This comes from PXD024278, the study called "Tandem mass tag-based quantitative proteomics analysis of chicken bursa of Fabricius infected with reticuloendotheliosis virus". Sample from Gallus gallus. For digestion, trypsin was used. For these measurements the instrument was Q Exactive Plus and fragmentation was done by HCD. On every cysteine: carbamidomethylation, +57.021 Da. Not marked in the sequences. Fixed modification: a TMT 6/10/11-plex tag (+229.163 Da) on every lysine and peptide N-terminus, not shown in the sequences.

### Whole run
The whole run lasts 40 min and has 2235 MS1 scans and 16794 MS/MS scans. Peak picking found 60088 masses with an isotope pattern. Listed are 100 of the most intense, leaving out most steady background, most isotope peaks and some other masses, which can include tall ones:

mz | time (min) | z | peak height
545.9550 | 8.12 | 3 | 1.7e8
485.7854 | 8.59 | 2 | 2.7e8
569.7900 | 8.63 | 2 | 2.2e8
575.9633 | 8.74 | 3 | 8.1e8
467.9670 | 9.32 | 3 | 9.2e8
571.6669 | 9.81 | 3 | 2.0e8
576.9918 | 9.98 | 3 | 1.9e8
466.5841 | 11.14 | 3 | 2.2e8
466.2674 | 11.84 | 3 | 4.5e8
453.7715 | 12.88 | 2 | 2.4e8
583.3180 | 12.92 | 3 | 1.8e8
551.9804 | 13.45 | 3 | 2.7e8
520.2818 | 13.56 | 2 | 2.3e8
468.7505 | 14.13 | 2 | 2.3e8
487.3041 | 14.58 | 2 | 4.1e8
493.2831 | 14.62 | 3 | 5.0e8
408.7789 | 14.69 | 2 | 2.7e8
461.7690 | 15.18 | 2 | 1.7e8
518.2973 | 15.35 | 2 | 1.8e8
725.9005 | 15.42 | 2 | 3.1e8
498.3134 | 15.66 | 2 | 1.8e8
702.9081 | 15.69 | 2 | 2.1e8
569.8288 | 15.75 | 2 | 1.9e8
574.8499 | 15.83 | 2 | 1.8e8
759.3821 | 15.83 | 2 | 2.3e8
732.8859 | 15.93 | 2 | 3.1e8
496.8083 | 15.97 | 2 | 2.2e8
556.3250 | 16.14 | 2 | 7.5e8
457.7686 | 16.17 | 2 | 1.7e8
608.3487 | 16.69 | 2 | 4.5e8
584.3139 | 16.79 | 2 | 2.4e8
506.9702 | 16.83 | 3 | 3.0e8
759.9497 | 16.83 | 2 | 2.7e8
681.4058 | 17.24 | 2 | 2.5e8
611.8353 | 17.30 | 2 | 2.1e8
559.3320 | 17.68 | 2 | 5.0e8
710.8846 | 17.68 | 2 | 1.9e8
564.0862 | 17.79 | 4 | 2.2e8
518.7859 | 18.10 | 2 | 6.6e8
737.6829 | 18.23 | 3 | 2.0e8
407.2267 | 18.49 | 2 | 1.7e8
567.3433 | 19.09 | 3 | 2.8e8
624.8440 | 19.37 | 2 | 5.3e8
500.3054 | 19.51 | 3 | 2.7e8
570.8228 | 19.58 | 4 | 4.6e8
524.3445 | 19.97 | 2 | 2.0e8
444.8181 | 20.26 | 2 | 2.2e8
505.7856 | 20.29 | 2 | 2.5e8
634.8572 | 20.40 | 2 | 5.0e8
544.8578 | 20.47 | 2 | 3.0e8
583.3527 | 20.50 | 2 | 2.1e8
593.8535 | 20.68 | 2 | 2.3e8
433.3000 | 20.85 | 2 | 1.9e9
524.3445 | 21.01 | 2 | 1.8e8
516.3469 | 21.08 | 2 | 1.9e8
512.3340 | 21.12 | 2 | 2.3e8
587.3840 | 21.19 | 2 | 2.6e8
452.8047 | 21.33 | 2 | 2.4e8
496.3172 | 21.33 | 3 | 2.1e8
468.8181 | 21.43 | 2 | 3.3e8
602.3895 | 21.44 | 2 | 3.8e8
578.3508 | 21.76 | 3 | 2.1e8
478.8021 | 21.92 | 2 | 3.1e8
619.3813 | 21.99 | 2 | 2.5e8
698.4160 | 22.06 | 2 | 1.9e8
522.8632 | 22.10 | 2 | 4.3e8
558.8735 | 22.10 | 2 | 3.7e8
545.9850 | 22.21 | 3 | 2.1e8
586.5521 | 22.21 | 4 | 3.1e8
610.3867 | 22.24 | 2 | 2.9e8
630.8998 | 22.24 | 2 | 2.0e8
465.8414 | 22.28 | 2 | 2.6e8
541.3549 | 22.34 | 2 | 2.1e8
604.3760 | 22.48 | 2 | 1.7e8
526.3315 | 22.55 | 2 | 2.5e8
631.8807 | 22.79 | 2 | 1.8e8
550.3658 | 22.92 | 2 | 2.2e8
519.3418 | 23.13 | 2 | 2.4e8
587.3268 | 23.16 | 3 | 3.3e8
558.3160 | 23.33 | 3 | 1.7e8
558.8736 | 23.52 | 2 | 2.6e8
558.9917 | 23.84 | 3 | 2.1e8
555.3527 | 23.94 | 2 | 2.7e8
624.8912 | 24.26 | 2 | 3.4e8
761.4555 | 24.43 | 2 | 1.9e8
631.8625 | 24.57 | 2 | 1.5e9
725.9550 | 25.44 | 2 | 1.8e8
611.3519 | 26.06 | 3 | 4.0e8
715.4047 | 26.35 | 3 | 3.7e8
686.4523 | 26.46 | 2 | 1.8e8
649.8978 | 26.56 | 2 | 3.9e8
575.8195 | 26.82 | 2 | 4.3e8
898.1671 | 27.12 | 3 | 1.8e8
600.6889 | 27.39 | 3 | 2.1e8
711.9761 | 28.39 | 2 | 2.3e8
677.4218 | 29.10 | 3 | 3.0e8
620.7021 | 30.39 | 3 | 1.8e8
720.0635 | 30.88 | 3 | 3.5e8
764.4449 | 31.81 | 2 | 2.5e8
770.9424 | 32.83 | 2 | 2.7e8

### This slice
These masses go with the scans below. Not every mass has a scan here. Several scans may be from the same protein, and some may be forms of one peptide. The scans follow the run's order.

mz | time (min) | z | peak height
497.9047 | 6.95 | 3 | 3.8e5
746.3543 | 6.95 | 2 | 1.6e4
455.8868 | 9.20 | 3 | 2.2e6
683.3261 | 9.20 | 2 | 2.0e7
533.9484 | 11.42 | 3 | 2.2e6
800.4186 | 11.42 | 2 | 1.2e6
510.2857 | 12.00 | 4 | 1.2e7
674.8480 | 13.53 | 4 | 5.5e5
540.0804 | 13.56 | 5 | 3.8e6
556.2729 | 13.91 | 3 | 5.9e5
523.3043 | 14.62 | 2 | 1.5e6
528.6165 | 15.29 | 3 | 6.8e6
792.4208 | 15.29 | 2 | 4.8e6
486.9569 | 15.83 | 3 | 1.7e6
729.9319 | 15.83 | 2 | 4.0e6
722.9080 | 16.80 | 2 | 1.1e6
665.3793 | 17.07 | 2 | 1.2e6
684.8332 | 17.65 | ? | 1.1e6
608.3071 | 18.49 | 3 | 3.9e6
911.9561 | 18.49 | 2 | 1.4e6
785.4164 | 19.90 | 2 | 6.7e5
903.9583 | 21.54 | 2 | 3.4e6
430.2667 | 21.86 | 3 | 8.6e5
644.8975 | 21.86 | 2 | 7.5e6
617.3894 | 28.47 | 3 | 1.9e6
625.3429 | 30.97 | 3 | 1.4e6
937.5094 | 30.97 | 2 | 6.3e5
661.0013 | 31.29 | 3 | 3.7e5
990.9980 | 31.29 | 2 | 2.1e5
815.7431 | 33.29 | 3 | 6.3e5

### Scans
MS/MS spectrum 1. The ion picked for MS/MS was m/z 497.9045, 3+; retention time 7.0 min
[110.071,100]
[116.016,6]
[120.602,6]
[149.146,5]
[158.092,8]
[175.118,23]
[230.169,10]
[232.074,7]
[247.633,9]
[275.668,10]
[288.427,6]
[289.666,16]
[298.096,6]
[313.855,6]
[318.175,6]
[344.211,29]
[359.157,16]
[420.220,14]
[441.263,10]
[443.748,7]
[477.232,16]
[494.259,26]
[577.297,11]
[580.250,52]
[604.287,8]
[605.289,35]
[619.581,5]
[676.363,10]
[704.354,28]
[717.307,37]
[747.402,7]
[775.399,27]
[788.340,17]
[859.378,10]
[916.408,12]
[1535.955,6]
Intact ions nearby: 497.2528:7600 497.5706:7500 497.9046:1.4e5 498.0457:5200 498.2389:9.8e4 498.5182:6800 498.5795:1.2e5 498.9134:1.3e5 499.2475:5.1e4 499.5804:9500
Possible peptides:
#1 SCQVAHCASSR (almost certain)
From: a variant or close relative of histone acetyltransferase (CREBBP, A0A8V0YW69)
Assigned peaks: 110.071 -> imm(H), 158.092 -> y1-NH3, 175.118 -> y1, 230.169 -> whole tag, 232.074 -> CA internal, 298.096 -> HC internal, 359.157 -> y6++, 420.220 -> y4, 477.232 -> b2, 577.297 -> a3, 580.250 -> y5, 605.289 -> b3, 676.363 -> a4, 704.354 -> b4, 717.307 -> y6, 747.402 -> a5, 775.399 -> b5, 788.340 -> y7

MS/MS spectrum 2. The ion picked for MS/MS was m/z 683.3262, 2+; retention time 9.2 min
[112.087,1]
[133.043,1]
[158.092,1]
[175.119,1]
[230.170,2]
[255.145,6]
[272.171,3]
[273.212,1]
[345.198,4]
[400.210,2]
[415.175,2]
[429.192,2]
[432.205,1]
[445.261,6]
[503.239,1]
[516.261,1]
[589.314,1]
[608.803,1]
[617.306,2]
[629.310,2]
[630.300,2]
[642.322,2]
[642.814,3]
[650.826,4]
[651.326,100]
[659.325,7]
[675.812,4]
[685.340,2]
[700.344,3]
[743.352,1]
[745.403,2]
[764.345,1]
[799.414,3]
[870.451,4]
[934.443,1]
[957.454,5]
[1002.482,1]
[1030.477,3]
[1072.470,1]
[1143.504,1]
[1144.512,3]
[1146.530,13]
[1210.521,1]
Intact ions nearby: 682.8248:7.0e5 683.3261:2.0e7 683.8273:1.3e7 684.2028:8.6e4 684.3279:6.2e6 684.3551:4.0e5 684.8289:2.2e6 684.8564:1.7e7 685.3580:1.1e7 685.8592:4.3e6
Possible peptides:
#1 DGNTM[Oxidation]VACPR (highly likely)
From: Ovoinhibitor (SPINK5, P10184)
Assigned peaks: 112.087 -> imm(R-NH3), 133.043 -> imm(C(cam)), 158.092 -> y1-NH3, 175.119 -> y1, 230.170 -> whole tag, 255.145 -> y2-NH3, 272.171 -> y2, 345.198 -> b1, 415.175 -> y3-NH3, 432.205 -> y3, 503.239 -> y4, 516.261 -> b3, 589.314 -> a4, 617.306 -> b4, 651.326 -> parent-CH4SO++, 685.340 -> y6-CH4SO, 700.344 -> b5-CH4SO, 764.345 -> b5, 799.414 -> b6-CH4SO, 870.451 -> b7-CH4SO, 934.443 -> b7, 957.454 -> y9-CH4SO, 1030.477 -> b8-CH4SO

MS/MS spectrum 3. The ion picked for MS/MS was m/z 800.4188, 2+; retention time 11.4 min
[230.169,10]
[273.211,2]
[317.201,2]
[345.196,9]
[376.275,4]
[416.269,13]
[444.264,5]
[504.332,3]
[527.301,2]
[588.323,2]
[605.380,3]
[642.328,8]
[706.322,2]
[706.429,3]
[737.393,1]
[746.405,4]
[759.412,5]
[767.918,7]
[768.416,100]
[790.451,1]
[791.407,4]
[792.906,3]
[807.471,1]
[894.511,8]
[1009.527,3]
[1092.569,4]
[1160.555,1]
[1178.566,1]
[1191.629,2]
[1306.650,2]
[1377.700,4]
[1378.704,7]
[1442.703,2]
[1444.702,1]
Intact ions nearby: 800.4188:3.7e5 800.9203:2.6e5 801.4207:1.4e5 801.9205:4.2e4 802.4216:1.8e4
Possible peptides:
#1 DVM[Oxidation]DSTTTQK (almost certain)
From: Pre-mRNA-processing-splicing factor 8 (PRPF8, A0A8V1ACE0)
Assigned peaks: 230.169 -> whole tag, 317.201 -> a1, 345.196 -> b1, 376.275 -> y1, 416.269 -> a2, 444.264 -> b2, 504.332 -> y2, 527.301 -> b3-CH4SO, 605.380 -> y3, 642.328 -> b4-CH4SO, 706.322 -> b4, 706.429 -> y4, 768.416 -> parent-CH4SO++, 790.451 -> y5-NH3, 791.407 -> parent-H2O++, 807.471 -> y5, 894.511 -> y6, 1009.527 -> y7, 1092.569 -> y8-CH4SO, 1160.555 -> b9-CH4SO

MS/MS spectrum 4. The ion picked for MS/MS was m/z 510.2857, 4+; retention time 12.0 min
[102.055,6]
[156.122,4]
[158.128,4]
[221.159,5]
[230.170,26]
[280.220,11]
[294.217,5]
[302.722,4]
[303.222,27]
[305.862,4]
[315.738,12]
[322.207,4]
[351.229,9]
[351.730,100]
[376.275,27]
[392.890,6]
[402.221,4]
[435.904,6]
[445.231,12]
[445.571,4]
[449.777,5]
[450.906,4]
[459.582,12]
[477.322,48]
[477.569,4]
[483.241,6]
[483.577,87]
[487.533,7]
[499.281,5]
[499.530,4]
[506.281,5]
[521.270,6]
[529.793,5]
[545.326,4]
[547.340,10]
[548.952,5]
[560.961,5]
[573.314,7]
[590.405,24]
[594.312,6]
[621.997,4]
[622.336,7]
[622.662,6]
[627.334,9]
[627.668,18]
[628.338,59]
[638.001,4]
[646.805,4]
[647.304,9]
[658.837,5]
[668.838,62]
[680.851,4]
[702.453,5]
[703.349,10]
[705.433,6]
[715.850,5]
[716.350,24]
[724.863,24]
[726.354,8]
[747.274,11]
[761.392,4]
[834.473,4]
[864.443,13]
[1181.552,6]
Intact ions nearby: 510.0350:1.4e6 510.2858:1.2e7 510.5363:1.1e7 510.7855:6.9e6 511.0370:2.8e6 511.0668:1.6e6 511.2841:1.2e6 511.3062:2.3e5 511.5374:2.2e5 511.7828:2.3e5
Possible peptides:
#1 KN[Deamidated]GRCEEDITK (almost certain)
From: Ovoinhibitor (SPINK5, P10184)
Assigned peaks: 102.055 -> imm(E), 230.170 -> whole tag, 294.217 -> b1++, 305.862 -> b4+++, 351.730 -> b2++, 376.275 -> y1, 402.221 -> b6+++, 445.231 -> b7+++, 449.777 -> b4-NH3++, 477.322 -> y2, 483.577 -> b8+++, 521.270 -> b9+++, 529.793 -> b5-NH3++, 590.405 -> y3, 594.312 -> b6-NH3++, 658.837 -> b7-NH3++, 668.838 -> y9++, 702.453 -> b2, 705.433 -> y4, 715.850 -> b8-H2O++, 716.350 -> b8-NH3++, 724.863 -> b8++, 726.354 -> y10++, 834.473 -> y5

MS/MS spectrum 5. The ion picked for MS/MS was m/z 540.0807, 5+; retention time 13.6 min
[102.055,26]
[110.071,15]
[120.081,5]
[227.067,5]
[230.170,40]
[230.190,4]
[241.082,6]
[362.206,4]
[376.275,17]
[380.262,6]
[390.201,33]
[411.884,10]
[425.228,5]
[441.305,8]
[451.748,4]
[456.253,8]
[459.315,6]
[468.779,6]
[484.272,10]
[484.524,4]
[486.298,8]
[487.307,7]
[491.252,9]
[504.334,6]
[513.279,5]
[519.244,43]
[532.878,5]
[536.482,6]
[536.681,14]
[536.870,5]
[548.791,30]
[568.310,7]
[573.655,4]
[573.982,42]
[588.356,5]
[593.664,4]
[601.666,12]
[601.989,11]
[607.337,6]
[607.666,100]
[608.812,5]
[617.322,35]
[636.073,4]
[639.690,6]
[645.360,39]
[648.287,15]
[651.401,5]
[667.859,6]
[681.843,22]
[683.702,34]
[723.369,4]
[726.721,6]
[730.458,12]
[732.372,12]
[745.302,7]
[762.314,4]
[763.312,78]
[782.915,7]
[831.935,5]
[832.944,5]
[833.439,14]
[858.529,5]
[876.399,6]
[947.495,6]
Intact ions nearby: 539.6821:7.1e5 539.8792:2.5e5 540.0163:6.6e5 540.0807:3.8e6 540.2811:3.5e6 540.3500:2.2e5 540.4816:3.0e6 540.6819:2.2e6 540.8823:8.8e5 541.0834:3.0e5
Possible peptides:
#1 CEEDITKEHCREFQK (almost certain)
From: Ovoinhibitor (SPINK5, P10184)
Assigned peaks: 102.055 -> imm(E), 110.071 -> imm(H), 120.081 -> imm(F), 230.170 -> whole tag, 362.206 -> a1, 376.275 -> y1, 390.201 -> b1, 411.884 -> y7+++, 441.305 -> TK-H2O internal, 459.315 -> TK internal, 468.779 -> y5++, 487.307 -> y2-NH3, 491.252 -> a2, 504.334 -> y2, 519.244 -> b2, 536.482 -> parent-H2O^5, 536.681 -> parent-NH3^5, 548.791 -> y6++, 573.982 -> y9+++, 588.356 -> TKE internal, 607.666 -> y10+++, 608.812 -> y7-NH3++, 617.322 -> y7++, 645.360 -> y11+++, 648.287 -> b3, 651.401 -> y3, 667.859 -> b7++, 681.843 -> y8++, 683.702 -> y12+++, 723.369 -> b8-H2O++, 726.721 -> y13+++, 732.372 -> b8++, 745.302 -> b4-H2O, 763.312 -> b4, 876.399 -> b5

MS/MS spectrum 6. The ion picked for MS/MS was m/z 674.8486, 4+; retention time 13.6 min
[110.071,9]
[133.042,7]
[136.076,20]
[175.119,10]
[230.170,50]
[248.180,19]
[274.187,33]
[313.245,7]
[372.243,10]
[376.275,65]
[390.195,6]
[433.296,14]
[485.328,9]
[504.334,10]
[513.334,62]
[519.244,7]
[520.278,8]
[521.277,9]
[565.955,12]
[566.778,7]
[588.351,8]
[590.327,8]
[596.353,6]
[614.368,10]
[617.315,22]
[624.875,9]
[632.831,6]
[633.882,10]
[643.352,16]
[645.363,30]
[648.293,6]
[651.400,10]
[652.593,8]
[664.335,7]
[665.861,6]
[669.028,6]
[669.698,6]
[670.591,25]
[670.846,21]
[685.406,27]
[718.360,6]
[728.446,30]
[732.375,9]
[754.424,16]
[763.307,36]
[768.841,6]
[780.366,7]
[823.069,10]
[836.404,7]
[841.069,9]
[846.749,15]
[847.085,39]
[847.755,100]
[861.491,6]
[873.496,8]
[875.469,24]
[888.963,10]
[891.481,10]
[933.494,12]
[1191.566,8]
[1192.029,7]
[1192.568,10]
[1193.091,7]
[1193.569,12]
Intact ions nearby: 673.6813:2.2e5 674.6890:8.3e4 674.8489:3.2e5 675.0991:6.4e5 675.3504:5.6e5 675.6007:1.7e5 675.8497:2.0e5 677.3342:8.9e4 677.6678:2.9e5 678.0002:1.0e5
The same neutral mass as scan 5, at another charge and at about the same time. The peaks in common include that scan's b3, b4, b8++, y1, y2, y3, y7++ and y11+++.
Possible peptides:
#1 CEEDITKEHCREFQK (almost certain)
From: Ovoinhibitor (SPINK5, P10184)
Assigned peaks: 110.071 -> imm(H), 133.042 -> imm(C(cam)), 230.170 -> whole tag, 376.275 -> y1, 390.195 -> b1, 504.334 -> y2, 519.244 -> b2, 588.351 -> TKE internal, 617.315 -> y7++, 645.363 -> y11+++, 648.293 -> b3, 651.400 -> y3, 670.591 -> parent-NH3++++, 670.846 -> parent-NH3++++ M+1, 732.375 -> b8++, 763.307 -> b4

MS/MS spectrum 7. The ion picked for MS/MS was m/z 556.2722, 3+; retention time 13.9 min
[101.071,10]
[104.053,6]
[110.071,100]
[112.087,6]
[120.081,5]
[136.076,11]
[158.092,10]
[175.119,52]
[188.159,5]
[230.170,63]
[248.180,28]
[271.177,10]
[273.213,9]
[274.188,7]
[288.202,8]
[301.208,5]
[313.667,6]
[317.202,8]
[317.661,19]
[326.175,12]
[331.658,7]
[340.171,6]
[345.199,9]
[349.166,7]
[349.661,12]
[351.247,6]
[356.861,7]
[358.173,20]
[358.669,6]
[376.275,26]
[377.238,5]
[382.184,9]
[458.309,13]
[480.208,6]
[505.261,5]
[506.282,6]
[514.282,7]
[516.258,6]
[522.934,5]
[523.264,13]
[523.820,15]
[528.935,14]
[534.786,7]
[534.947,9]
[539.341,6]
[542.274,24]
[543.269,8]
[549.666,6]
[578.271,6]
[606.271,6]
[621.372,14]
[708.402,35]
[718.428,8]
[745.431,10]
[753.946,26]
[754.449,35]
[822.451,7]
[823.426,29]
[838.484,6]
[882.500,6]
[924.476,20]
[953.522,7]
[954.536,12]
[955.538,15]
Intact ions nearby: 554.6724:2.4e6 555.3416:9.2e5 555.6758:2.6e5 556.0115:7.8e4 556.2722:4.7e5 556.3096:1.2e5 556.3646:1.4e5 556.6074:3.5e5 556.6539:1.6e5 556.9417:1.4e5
Possible peptides:
#1 DM[Oxidation]NHTN[Deamidated]SYGIIR (almost certain)
From: Pre-mRNA-processing-splicing factor 8 (PRPF8, A0A8V1ACE0)
Assigned peaks: 104.053 -> imm(M), 110.071 -> imm(H), 112.087 -> imm(R-NH3), 136.076 -> imm(Y), 158.092 -> y1-NH3, 175.119 -> y1, 230.170 -> whole tag, 271.177 -> y2-NH3, 288.202 -> y2, 317.202 -> a1, 345.199 -> b1, 458.309 -> y4, 480.208 -> b6++, 542.274 -> b3-CH4SO, 606.271 -> b3, 621.372 -> y5, 708.402 -> y6, 823.426 -> y7, 924.476 -> y8

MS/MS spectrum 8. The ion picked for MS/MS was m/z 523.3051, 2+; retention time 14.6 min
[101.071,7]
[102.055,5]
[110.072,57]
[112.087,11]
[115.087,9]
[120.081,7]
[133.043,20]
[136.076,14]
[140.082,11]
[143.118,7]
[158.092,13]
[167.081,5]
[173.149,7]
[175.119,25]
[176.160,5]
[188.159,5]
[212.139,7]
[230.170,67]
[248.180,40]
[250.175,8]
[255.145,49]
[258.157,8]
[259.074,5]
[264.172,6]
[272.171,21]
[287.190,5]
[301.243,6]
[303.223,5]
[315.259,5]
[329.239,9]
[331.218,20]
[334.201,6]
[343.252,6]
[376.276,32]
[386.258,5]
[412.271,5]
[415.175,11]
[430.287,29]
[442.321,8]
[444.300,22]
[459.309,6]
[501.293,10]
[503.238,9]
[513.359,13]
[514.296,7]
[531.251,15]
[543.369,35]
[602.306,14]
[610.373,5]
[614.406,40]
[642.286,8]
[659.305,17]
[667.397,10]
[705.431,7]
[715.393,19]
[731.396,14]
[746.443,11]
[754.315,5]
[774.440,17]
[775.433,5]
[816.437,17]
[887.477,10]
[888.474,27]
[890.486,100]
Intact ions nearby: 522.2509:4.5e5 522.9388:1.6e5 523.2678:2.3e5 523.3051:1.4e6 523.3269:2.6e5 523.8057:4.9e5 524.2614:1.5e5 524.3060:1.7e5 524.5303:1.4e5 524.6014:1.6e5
Possible peptides:
#1 TLVACPR (almost certain)
From: Ovoinhibitor (SPINK5, P10184)
Assigned peaks: 112.087 -> imm(R-NH3), 133.043 -> imm(C(cam)), 158.092 -> y1-NH3, 175.119 -> y1, 230.170 -> whole tag, 255.145 -> y2-NH3, 272.171 -> y2, 303.223 -> a1, 331.218 -> b1, 415.175 -> y3-NH3, 444.300 -> b2, 503.238 -> y4, 514.296 -> parent-H2O++, 543.369 -> b3, 602.306 -> y5, 614.406 -> b4, 715.393 -> y6, 746.443 -> a5, 774.440 -> b5

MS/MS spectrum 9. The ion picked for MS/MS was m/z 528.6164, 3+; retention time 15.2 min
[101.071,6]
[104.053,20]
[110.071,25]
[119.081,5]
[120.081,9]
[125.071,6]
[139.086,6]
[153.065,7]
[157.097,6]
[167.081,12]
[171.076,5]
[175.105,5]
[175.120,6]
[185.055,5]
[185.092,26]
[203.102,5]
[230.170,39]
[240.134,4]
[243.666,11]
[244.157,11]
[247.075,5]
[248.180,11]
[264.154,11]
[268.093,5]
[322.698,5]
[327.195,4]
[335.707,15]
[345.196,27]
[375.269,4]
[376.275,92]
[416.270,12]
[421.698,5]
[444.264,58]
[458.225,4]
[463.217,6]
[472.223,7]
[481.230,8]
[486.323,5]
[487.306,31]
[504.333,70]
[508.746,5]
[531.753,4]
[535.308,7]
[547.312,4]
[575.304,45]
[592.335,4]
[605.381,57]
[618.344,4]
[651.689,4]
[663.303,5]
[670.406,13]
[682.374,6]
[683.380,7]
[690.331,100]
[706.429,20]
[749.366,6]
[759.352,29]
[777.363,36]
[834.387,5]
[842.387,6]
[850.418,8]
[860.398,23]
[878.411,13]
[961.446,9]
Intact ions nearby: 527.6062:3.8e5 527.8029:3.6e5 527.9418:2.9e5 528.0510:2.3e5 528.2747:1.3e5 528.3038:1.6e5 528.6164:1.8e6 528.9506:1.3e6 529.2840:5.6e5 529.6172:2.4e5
Relative to scan 3, the neutral mass is about 16.00 Da lighter. Recurring here: that scan's b1, b2, y1, y2, y3 and y4. Shifted by that mass: scan 3's b4 to 690.331.
Possible peptides:
#1 DVMDSTTTQK (almost certain)
From: Pre-mRNA-processing-splicing factor 8 (PRPF8, A0A8V1ACE0)
Assigned peaks: 101.071 -> imm(Q), 104.053 -> imm(M), 185.092 -> TT-H2O internal, 203.102 -> TT internal, 230.170 -> whole tag, 244.157 -> y2-NH3++, 247.075 -> MD internal, 345.196 -> b1, 376.275 -> y1, 416.270 -> a2, 444.264 -> b2, 486.323 -> y2-H2O, 487.306 -> y2-NH3, 504.333 -> y2, 547.312 -> a3, 575.304 -> b3, 605.381 -> y3, 690.331 -> b4, 706.429 -> y4, 749.366 -> a5, 759.352 -> b5-H2O, 777.363 -> b5, 850.418 -> a6, 860.398 -> b6-H2O, 878.411 -> b6, 961.446 -> b7-H2O

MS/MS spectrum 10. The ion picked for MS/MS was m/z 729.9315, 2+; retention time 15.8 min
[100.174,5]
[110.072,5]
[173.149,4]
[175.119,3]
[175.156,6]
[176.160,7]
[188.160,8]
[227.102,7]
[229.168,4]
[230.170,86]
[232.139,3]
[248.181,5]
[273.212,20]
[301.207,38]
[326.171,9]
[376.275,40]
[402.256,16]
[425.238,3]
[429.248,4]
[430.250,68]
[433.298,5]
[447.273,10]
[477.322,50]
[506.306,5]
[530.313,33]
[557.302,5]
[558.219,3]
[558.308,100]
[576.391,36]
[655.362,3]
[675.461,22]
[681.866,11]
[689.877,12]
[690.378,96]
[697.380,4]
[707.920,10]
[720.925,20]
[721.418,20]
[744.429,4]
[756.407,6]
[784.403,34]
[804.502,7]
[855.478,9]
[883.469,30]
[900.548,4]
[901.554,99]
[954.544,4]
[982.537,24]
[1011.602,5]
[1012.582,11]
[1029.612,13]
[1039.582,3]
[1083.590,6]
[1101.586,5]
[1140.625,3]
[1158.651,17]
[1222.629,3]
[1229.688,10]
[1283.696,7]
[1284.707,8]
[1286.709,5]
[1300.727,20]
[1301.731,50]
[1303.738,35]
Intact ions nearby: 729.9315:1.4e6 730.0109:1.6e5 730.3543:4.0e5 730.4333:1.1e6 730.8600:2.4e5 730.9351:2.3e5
Possible peptides:
#1 AEQPEVVTK (almost certain)
From: Carboxylic ester hydrolase (CES1L1, A0A8V0YB34)
Assigned peaks: 227.102 -> PE internal, 230.170 -> whole tag, 273.212 -> a1, 301.207 -> b1, 326.171 -> PEV internal, 376.275 -> y1, 402.256 -> a2, 425.238 -> PEVV internal, 430.250 -> b2, 477.322 -> y2, 506.306 -> y7-H2O++, 530.313 -> a3, 558.308 -> b3, 576.391 -> y3, 655.362 -> b4, 675.461 -> y4, 720.925 -> parent-H2O++, 721.418 -> parent-NH3++, 756.407 -> a5, 784.403 -> b5, 804.502 -> y5, 855.478 -> a6, 883.469 -> b6, 901.554 -> y6, 954.544 -> a7, 982.537 -> b7, 1011.602 -> y7-H2O, 1012.582 -> y7-NH3, 1029.612 -> y7, 1083.590 -> b8, 1158.651 -> y8

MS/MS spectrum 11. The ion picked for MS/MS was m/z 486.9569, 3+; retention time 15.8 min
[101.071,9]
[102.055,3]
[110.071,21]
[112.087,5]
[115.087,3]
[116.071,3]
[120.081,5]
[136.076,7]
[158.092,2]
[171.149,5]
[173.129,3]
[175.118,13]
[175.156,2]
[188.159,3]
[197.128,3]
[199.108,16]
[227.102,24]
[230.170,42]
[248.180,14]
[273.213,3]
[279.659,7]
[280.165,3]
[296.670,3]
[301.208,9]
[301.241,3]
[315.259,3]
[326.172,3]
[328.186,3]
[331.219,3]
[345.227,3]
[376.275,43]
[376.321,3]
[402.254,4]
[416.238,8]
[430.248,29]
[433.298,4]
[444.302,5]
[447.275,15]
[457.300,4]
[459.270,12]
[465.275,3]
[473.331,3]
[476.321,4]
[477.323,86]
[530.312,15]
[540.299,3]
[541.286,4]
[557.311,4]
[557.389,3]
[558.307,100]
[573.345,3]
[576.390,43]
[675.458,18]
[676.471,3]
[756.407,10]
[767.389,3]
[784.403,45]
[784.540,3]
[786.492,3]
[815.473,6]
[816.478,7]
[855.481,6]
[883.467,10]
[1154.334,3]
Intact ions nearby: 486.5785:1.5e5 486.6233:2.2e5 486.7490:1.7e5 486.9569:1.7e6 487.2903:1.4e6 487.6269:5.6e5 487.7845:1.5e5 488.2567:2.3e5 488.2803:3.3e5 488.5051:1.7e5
Same neutral mass as scan 10, at another charge and at about the same time. Recurring here: that scan's b2, b3, b5, b6, y1, y2, y3 and y4.
Possible peptides:
#1 AEQPEVVTK (almost certain)
From: Carboxylic ester hydrolase (CES1L1, A0A8V0YB34)
Assigned peaks: 101.071 -> imm(Q), 102.055 -> imm(E), 199.108 -> PE-CO internal, 227.102 -> PE internal, 230.170 -> whole tag, 273.213 -> a1, 301.208 -> b1, 326.172 -> PEV internal, 328.186 -> EVV internal, 376.275 -> y1, 402.254 -> a2, 430.248 -> b2, 477.323 -> y2, 530.312 -> a3, 540.299 -> b3-H2O, 541.286 -> b3-NH3, 558.307 -> b3, 576.390 -> y3, 675.458 -> y4, 756.407 -> a5, 784.403 -> b5, 786.492 -> y5-H2O, 855.481 -> a6, 883.467 -> b6

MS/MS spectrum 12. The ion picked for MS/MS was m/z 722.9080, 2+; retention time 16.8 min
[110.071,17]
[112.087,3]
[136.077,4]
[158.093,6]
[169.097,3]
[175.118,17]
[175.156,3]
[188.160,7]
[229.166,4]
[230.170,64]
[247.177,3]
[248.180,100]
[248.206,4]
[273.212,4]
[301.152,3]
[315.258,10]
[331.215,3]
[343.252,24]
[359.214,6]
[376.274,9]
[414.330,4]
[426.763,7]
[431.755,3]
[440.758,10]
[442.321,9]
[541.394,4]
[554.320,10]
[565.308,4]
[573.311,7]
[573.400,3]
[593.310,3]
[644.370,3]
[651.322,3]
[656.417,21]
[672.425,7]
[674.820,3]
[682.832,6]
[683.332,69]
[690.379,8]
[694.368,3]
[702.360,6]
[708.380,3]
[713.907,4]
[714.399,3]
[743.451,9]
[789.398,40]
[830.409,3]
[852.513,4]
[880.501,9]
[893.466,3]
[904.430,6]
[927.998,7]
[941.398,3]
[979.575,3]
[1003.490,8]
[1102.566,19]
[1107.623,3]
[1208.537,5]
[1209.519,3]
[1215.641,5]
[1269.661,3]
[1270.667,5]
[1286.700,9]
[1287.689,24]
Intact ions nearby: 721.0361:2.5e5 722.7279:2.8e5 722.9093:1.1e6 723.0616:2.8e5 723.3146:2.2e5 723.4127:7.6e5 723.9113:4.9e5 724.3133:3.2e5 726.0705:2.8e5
Possible peptides:
#1 LVVDSHVQYR (almost certain)
From: Pre-mRNA-processing-splicing factor 8 (PRPF8, A0A8V1ACE0)
Assigned peaks: 110.071 -> imm(H), 112.087 -> imm(R-NH3), 136.077 -> imm(Y), 158.093 -> y1-NH3, 175.118 -> y1, 230.170 -> whole tag, 315.258 -> a1, 343.252 -> b1, 414.330 -> a2, 431.755 -> b6-H2O++, 440.758 -> b6++, 442.321 -> b2, 541.394 -> b3, 554.320 -> b8++, 565.308 -> y4, 656.417 -> b4, 702.360 -> y5, 713.907 -> parent-H2O++, 714.399 -> parent-NH3++, 743.451 -> b5, 789.398 -> y6, 852.513 -> a6, 880.501 -> b6, 904.430 -> y7, 979.575 -> b7, 1003.490 -> y8, 1102.566 -> y9, 1107.623 -> b8

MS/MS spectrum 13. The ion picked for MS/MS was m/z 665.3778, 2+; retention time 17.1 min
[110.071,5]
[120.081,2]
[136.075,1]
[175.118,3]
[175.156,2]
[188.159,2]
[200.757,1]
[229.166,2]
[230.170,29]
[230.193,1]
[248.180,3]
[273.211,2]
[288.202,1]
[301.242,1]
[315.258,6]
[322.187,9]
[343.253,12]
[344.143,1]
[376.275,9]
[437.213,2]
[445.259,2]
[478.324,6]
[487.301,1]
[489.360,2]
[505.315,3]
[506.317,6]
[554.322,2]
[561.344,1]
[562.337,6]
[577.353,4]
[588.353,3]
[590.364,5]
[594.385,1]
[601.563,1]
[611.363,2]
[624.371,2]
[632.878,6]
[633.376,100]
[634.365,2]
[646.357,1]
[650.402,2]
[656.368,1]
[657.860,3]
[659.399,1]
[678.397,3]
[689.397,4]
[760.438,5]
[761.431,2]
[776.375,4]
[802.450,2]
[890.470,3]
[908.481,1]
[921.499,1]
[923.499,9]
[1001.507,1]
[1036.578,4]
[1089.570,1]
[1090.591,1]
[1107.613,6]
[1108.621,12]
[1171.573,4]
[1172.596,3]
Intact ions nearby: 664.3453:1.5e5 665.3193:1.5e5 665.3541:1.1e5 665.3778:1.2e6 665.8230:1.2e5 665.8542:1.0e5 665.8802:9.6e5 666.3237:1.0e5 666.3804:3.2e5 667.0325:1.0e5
Possible peptides:
#1 LYATM[Oxidation]EK (almost certain)
From: histone acetyltransferase (CREBBP, A0A8V0YW69)
Assigned peaks: 136.075 -> imm(Y), 230.170 -> whole tag, 315.258 -> a1, 343.253 -> b1, 376.275 -> y1, 478.324 -> a2, 487.301 -> y2-H2O, 505.315 -> y2, 506.317 -> b2, 577.353 -> b3, 588.353 -> y3-CH4SO, 633.376 -> parent-CH4SO++, 650.402 -> a4, 656.368 -> parent-H2O++, 678.397 -> b4, 689.397 -> y4-CH4SO, 760.438 -> y5-CH4SO, 923.499 -> y6-CH4SO

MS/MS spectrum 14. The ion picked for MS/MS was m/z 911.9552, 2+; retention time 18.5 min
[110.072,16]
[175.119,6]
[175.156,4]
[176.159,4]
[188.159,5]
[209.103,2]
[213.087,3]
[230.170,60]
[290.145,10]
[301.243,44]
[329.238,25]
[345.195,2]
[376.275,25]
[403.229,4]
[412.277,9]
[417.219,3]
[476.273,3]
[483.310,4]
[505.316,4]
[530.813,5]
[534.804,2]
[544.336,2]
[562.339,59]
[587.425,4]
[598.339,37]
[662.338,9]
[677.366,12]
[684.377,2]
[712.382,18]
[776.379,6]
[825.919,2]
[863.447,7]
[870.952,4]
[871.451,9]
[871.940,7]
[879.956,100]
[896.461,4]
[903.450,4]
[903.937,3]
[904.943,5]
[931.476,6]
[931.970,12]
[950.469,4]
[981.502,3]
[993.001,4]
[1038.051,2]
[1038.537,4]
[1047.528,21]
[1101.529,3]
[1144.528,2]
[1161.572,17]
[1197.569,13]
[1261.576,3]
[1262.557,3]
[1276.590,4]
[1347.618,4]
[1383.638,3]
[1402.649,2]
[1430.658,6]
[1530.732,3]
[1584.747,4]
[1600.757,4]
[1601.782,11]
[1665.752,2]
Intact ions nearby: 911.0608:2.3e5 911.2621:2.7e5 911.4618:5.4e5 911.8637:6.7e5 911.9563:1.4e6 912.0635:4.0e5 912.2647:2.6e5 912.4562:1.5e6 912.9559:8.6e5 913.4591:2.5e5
Possible peptides:
#1 VM[Oxidation]ADNPSWDGEK (almost certain)
From: Pre-mRNA-processing-splicing factor 8 (PRPF8, A0A8V1ACE0)
Assigned peaks: 230.170 -> whole tag, 301.243 -> a1, 329.238 -> b1, 376.275 -> y1, 412.277 -> b2-CH4SO, 476.273 -> b2, 483.310 -> b3-CH4SO, 505.316 -> y2, 562.339 -> y3, 598.339 -> b4-CH4SO, 662.338 -> b4, 677.366 -> y4, 712.382 -> b5-CH4SO, 776.379 -> b5, 863.447 -> y5, 879.956 -> parent-CH4SO++, 896.461 -> b7-CH4SO, 903.450 -> parent-NH3++, 950.469 -> y6, 1047.528 -> y7, 1161.572 -> y8, 1197.569 -> b9-CH4SO, 1261.576 -> b9, 1276.590 -> y9, 1383.638 -> b11-CH4SO

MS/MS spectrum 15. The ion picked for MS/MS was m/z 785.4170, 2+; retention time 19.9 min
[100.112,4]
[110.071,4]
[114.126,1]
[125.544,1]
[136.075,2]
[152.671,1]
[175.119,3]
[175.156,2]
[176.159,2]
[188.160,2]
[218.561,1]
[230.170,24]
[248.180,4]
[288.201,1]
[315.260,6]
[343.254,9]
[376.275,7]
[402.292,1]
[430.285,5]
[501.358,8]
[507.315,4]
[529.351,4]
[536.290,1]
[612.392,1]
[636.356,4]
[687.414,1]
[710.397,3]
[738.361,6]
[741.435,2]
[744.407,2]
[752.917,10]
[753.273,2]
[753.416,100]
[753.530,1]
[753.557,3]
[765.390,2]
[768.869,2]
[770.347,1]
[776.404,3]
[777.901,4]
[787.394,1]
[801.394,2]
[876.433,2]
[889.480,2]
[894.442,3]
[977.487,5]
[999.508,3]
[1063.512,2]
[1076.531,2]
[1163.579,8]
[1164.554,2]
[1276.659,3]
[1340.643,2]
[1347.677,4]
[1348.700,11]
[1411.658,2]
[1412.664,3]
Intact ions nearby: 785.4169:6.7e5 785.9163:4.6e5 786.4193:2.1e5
Possible peptides:
#1 ISVM[Oxidation]EEEMK (almost certain)
From: Kinesin family member 11 (KIF11, A0A8V0ZCA0)
Assigned peaks: 230.170 -> whole tag, 315.260 -> a1, 343.254 -> b1, 376.275 -> y1, 402.292 -> a2, 430.285 -> b2, 501.358 -> a3, 507.315 -> y2, 529.351 -> b3, 612.392 -> b4-CH4SO, 636.356 -> y3, 741.435 -> b5-CH4SO, 753.416 -> parent-CH4SO++, 776.404 -> parent-H2O++, 876.433 -> y5-H2O, 894.442 -> y5, 1063.512 -> b7, 1163.579 -> y8-CH4SO

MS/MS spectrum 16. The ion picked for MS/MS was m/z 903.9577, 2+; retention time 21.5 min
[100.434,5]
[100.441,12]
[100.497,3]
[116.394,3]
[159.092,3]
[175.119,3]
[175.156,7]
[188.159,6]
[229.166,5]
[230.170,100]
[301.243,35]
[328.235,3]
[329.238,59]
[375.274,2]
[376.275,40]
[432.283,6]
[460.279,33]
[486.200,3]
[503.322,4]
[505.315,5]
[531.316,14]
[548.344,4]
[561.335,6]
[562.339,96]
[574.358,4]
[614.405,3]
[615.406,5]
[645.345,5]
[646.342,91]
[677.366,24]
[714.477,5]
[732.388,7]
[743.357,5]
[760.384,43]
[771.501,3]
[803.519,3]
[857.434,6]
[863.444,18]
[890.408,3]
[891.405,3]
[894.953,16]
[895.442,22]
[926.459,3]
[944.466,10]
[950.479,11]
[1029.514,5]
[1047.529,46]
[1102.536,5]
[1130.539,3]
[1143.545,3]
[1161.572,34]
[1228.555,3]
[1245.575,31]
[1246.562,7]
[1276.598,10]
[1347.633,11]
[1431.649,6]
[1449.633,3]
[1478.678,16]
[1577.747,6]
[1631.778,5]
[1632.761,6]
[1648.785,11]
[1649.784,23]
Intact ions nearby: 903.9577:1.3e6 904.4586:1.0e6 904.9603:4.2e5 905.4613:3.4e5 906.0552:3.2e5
Compared with scan 14, the neutral mass is about 15.99 Da lighter. Recurring here: scan 14's y2, y3, y4, y5, y6, y7, y8 and y9. Moved by the same mass: that scan's b2 to 460.279, b4 to 646.342, b5 to 760.384, b9 to 1245.575.
Possible peptides:
#1 VMADNPSWDGEK (almost certain)
From: Pre-mRNA-processing-splicing factor 8 (PRPF8, A0A8V1ACE0)
Assigned peaks: 159.092 -> imm(W), 230.170 -> whole tag, 301.243 -> a1, 329.238 -> b1, 376.275 -> y1, 432.283 -> a2, 460.279 -> b2, 486.200 -> PSWD internal, 503.322 -> a3, 505.315 -> y2, 531.316 -> b3, 562.339 -> y3, 646.342 -> b4, 677.366 -> y4, 732.388 -> a5, 743.357 -> b5-NH3, 760.384 -> b5, 857.434 -> b6, 863.444 -> y5, 894.953 -> parent-H2O++, 895.442 -> parent-NH3++, 926.459 -> b7-H2O, 944.466 -> b7, 950.479 -> y6, 1029.514 -> y7-H2O, 1047.529 -> y7, 1130.539 -> b8, 1161.572 -> y8, 1228.555 -> b9-NH3, 1245.575 -> b9, 1276.598 -> y9, 1347.633 -> y10, 1431.649 -> b11, 1478.678 -> y11

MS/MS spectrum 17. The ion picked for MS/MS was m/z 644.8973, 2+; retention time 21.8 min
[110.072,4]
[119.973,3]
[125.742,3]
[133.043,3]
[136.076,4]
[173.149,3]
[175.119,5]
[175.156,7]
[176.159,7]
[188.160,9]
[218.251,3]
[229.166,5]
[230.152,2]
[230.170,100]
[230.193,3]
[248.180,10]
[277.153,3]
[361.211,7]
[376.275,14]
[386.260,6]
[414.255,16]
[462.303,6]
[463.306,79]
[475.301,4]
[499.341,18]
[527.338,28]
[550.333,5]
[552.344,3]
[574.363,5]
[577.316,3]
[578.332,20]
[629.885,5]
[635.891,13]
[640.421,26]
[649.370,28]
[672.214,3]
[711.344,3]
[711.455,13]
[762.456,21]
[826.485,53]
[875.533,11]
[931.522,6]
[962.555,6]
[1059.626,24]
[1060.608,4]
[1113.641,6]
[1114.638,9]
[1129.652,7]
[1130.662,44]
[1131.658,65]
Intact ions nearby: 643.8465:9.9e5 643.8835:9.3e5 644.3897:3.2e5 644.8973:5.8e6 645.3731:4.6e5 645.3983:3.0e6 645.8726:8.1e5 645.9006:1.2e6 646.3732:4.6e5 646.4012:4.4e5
Possible peptides:
#1 PSLLADSK (almost certain)
From: Pre-mRNA-processing-splicing factor 8 (PRPF8, A0A8V1ACE0)
Assigned peaks: 230.170 -> whole tag, 376.275 -> y1, 386.260 -> a2, 414.255 -> b2, 463.306 -> y2, 499.341 -> a3, 527.338 -> b3, 578.332 -> y3, 635.891 -> parent-H2O++, 640.421 -> b4, 649.370 -> y4, 711.455 -> b5, 762.456 -> y5, 826.485 -> b6, 875.533 -> y6

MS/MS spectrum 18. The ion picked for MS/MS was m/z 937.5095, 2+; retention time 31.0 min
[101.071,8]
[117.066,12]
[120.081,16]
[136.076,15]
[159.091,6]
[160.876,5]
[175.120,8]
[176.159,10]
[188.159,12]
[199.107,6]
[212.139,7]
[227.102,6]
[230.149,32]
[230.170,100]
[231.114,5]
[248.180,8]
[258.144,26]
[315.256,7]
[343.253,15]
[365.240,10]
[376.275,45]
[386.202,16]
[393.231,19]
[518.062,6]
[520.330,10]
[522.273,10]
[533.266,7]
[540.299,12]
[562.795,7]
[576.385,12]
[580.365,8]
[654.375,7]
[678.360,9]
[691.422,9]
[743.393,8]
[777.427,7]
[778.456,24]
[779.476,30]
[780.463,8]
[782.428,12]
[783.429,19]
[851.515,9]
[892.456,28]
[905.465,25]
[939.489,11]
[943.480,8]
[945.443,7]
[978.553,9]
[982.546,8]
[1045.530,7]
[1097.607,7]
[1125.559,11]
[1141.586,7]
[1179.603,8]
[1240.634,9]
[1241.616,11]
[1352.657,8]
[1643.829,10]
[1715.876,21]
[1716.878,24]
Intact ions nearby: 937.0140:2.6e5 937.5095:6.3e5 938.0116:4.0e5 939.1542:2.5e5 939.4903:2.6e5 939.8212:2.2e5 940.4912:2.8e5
Possible peptides:
#1 YEGVVDMFQTVK (almost certain)
From: Receptor-type tyrosine-protein phosphatase F (PTPRF, A0A8V0ZP13)
Assigned peaks: 101.071 -> imm(Q), 120.081 -> imm(F), 136.076 -> imm(Y), 230.170 -> whole tag, 365.240 -> a1, 376.275 -> y1, 393.231 -> b1, 522.273 -> b2, 540.299 -> y7-H2O++, 576.385 -> y3, 678.360 -> b4, 777.427 -> b5, 851.515 -> y5, 892.456 -> b6, 982.546 -> y6, 1179.603 -> y8-NH3

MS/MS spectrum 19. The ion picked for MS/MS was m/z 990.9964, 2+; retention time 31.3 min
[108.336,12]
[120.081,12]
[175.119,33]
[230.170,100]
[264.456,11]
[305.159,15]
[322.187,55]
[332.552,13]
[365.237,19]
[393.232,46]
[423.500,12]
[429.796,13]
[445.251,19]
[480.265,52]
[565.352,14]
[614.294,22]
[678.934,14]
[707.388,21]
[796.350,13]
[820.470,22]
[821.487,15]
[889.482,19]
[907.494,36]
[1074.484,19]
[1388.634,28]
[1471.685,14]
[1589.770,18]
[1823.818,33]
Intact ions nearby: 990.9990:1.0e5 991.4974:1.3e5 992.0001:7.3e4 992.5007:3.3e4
Possible peptides:
#1 YSIGGLSPFSEYEFR (almost certain)
From: Receptor-type tyrosine-protein phosphatase F (PTPRF, A0A8V0ZP13)
Assigned peaks: 120.081 -> imm(F), 175.119 -> y1, 230.170 -> whole tag, 305.159 -> y2-NH3, 322.187 -> y2, 365.237 -> a1, 393.232 -> b1, 480.265 -> b2, 565.352 -> a3, 614.294 -> y4, 707.388 -> b5, 820.470 -> b6, 889.482 -> b7-H2O, 907.494 -> b7, 1074.484 -> y8, 1388.634 -> y12

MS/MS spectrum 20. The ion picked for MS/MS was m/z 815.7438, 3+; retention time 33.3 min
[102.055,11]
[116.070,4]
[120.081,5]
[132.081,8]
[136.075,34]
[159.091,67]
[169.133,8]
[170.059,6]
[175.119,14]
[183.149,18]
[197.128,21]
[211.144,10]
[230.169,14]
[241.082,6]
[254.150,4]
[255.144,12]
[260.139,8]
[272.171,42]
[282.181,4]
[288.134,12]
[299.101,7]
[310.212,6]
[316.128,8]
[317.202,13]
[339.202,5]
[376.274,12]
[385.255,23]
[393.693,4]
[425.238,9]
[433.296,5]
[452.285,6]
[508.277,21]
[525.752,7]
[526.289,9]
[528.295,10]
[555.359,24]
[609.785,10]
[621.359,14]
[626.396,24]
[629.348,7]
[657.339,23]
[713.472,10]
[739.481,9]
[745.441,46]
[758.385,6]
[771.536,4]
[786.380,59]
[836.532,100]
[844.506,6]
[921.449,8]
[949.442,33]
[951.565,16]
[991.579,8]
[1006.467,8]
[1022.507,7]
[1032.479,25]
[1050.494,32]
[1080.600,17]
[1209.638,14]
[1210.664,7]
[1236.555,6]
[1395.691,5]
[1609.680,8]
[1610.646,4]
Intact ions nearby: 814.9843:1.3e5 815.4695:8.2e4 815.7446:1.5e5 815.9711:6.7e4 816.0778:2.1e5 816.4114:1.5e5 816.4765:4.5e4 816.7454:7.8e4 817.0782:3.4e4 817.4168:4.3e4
Possible peptides:
#1 SPNEEYTWEEDPLAGIIPR (almost certain)
From: Kinesin family member 11 (KIF11, A0A8V0ZCA0)
Assigned peaks: 102.055 -> imm(E), 136.075 -> imm(Y), 159.091 -> imm(W), 175.119 -> y1, 183.149 -> PL-CO internal, 211.144 -> PL internal, 230.169 -> whole tag, 255.144 -> y2-NH3, 260.139 -> TW-CO internal, 272.171 -> y2, 282.181 -> PLA internal, 288.134 -> TW internal, 316.128 -> WE internal, 317.202 -> b1, 339.202 -> PLAG internal, 385.255 -> y3, 452.285 -> PLAGI internal, 528.295 -> b3, 555.359 -> y5, 626.396 -> y6, 629.348 -> a4, 657.339 -> b4, 739.481 -> y7, 758.385 -> a5, 786.380 -> b5, 836.532 -> y8, 921.449 -> a6, 949.442 -> b6, 951.565 -> y9, 1032.479 -> b7-H2O, 1050.494 -> b7, 1080.600 -> y10, 1209.638 -> y11, 1609.680 -> b11

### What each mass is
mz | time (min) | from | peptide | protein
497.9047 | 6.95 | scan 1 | SCQVAHCASSR | a variant or close relative of CREBBP
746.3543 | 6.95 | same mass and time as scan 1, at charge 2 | SCQVAHCASSR | a variant or close relative of CREBBP
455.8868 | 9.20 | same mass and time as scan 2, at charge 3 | DGNTM[Oxidation]VACPR | SPINK5
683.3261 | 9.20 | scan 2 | DGNTM[Oxidation]VACPR | SPINK5
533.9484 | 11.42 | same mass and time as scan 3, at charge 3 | DVM[Oxidation]DSTTTQK | PRPF8
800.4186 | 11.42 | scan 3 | DVM[Oxidation]DSTTTQK | PRPF8
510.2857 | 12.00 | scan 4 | KN[Deamidated]GRCEEDITK | SPINK5
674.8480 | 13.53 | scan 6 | CEEDITKEHCREFQK | SPINK5
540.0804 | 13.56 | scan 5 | CEEDITKEHCREFQK | SPINK5
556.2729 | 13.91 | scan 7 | DM[Oxidation]NHTN[Deamidated]SYGIIR | PRPF8
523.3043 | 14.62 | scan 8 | TLVACPR | SPINK5
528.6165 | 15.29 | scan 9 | DVMDSTTTQK | PRPF8
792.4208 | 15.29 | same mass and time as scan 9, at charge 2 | DVMDSTTTQK | PRPF8
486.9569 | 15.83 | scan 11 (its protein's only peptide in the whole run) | AEQPEVVTK | CES1L1 (rests on one peptide)
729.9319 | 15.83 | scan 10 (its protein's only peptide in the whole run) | AEQPEVVTK | CES1L1 (rests on one peptide)
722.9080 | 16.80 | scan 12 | LVVDSHVQYR | PRPF8
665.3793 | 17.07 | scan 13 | LYATM[Oxidation]EK | CREBBP
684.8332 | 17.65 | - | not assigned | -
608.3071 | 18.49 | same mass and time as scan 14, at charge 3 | VM[Oxidation]ADNPSWDGEK | PRPF8
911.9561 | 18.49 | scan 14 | VM[Oxidation]ADNPSWDGEK | PRPF8
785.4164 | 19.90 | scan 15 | ISVM[Oxidation]EEEMK | KIF11
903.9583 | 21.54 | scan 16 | VMADNPSWDGEK | PRPF8
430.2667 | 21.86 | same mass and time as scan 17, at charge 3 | PSLLADSK | PRPF8
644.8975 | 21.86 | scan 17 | PSLLADSK | PRPF8
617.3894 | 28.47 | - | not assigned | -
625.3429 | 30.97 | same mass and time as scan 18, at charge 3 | YEGVVDMFQTVK | PTPRF
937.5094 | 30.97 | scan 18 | YEGVVDMFQTVK | PTPRF
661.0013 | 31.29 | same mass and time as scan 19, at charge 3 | YSIGGLSPFSEYEFR | PTPRF
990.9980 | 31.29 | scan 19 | YSIGGLSPFSEYEFR | PTPRF
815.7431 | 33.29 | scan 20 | SPNEEYTWEEDPLAGIIPR | KIF11

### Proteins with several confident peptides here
- Scans 1 and 13: 2 peptides of histone acetyltransferase (CREBBP, A0A8V0YW69) or of its close relatives.
- Scans 2, 4, 5, 6 and 8: 4 peptides of Ovoinhibitor (SPINK5, P10184). These scans cover residues 148-157, 217-223 and 454-472 of its 517 residues.
- Scans 3, 7, 9, 12, 14, 16 and 17: 5 peptides of Pre-mRNA-processing-splicing factor 8 (PRPF8, A0A8V1ACE0). These scans cover residues 592-601, 1057-1068, 1678-1695 and 2235-2246 of its 2371 residues.
- Scans 15 and 20: 2 peptides of Kinesin family member 11 (KIF11, A0A8V0ZCA0). These scans cover residues 276-294 and 582-590 of its 1221 residues.
- Scans 18 and 19: 2 peptides of Receptor-type tyrosine-protein phosphatase F (PTPRF, A0A8V0ZP13). These scans cover residues 381-395 and 1879-1890 of its 1925 residues.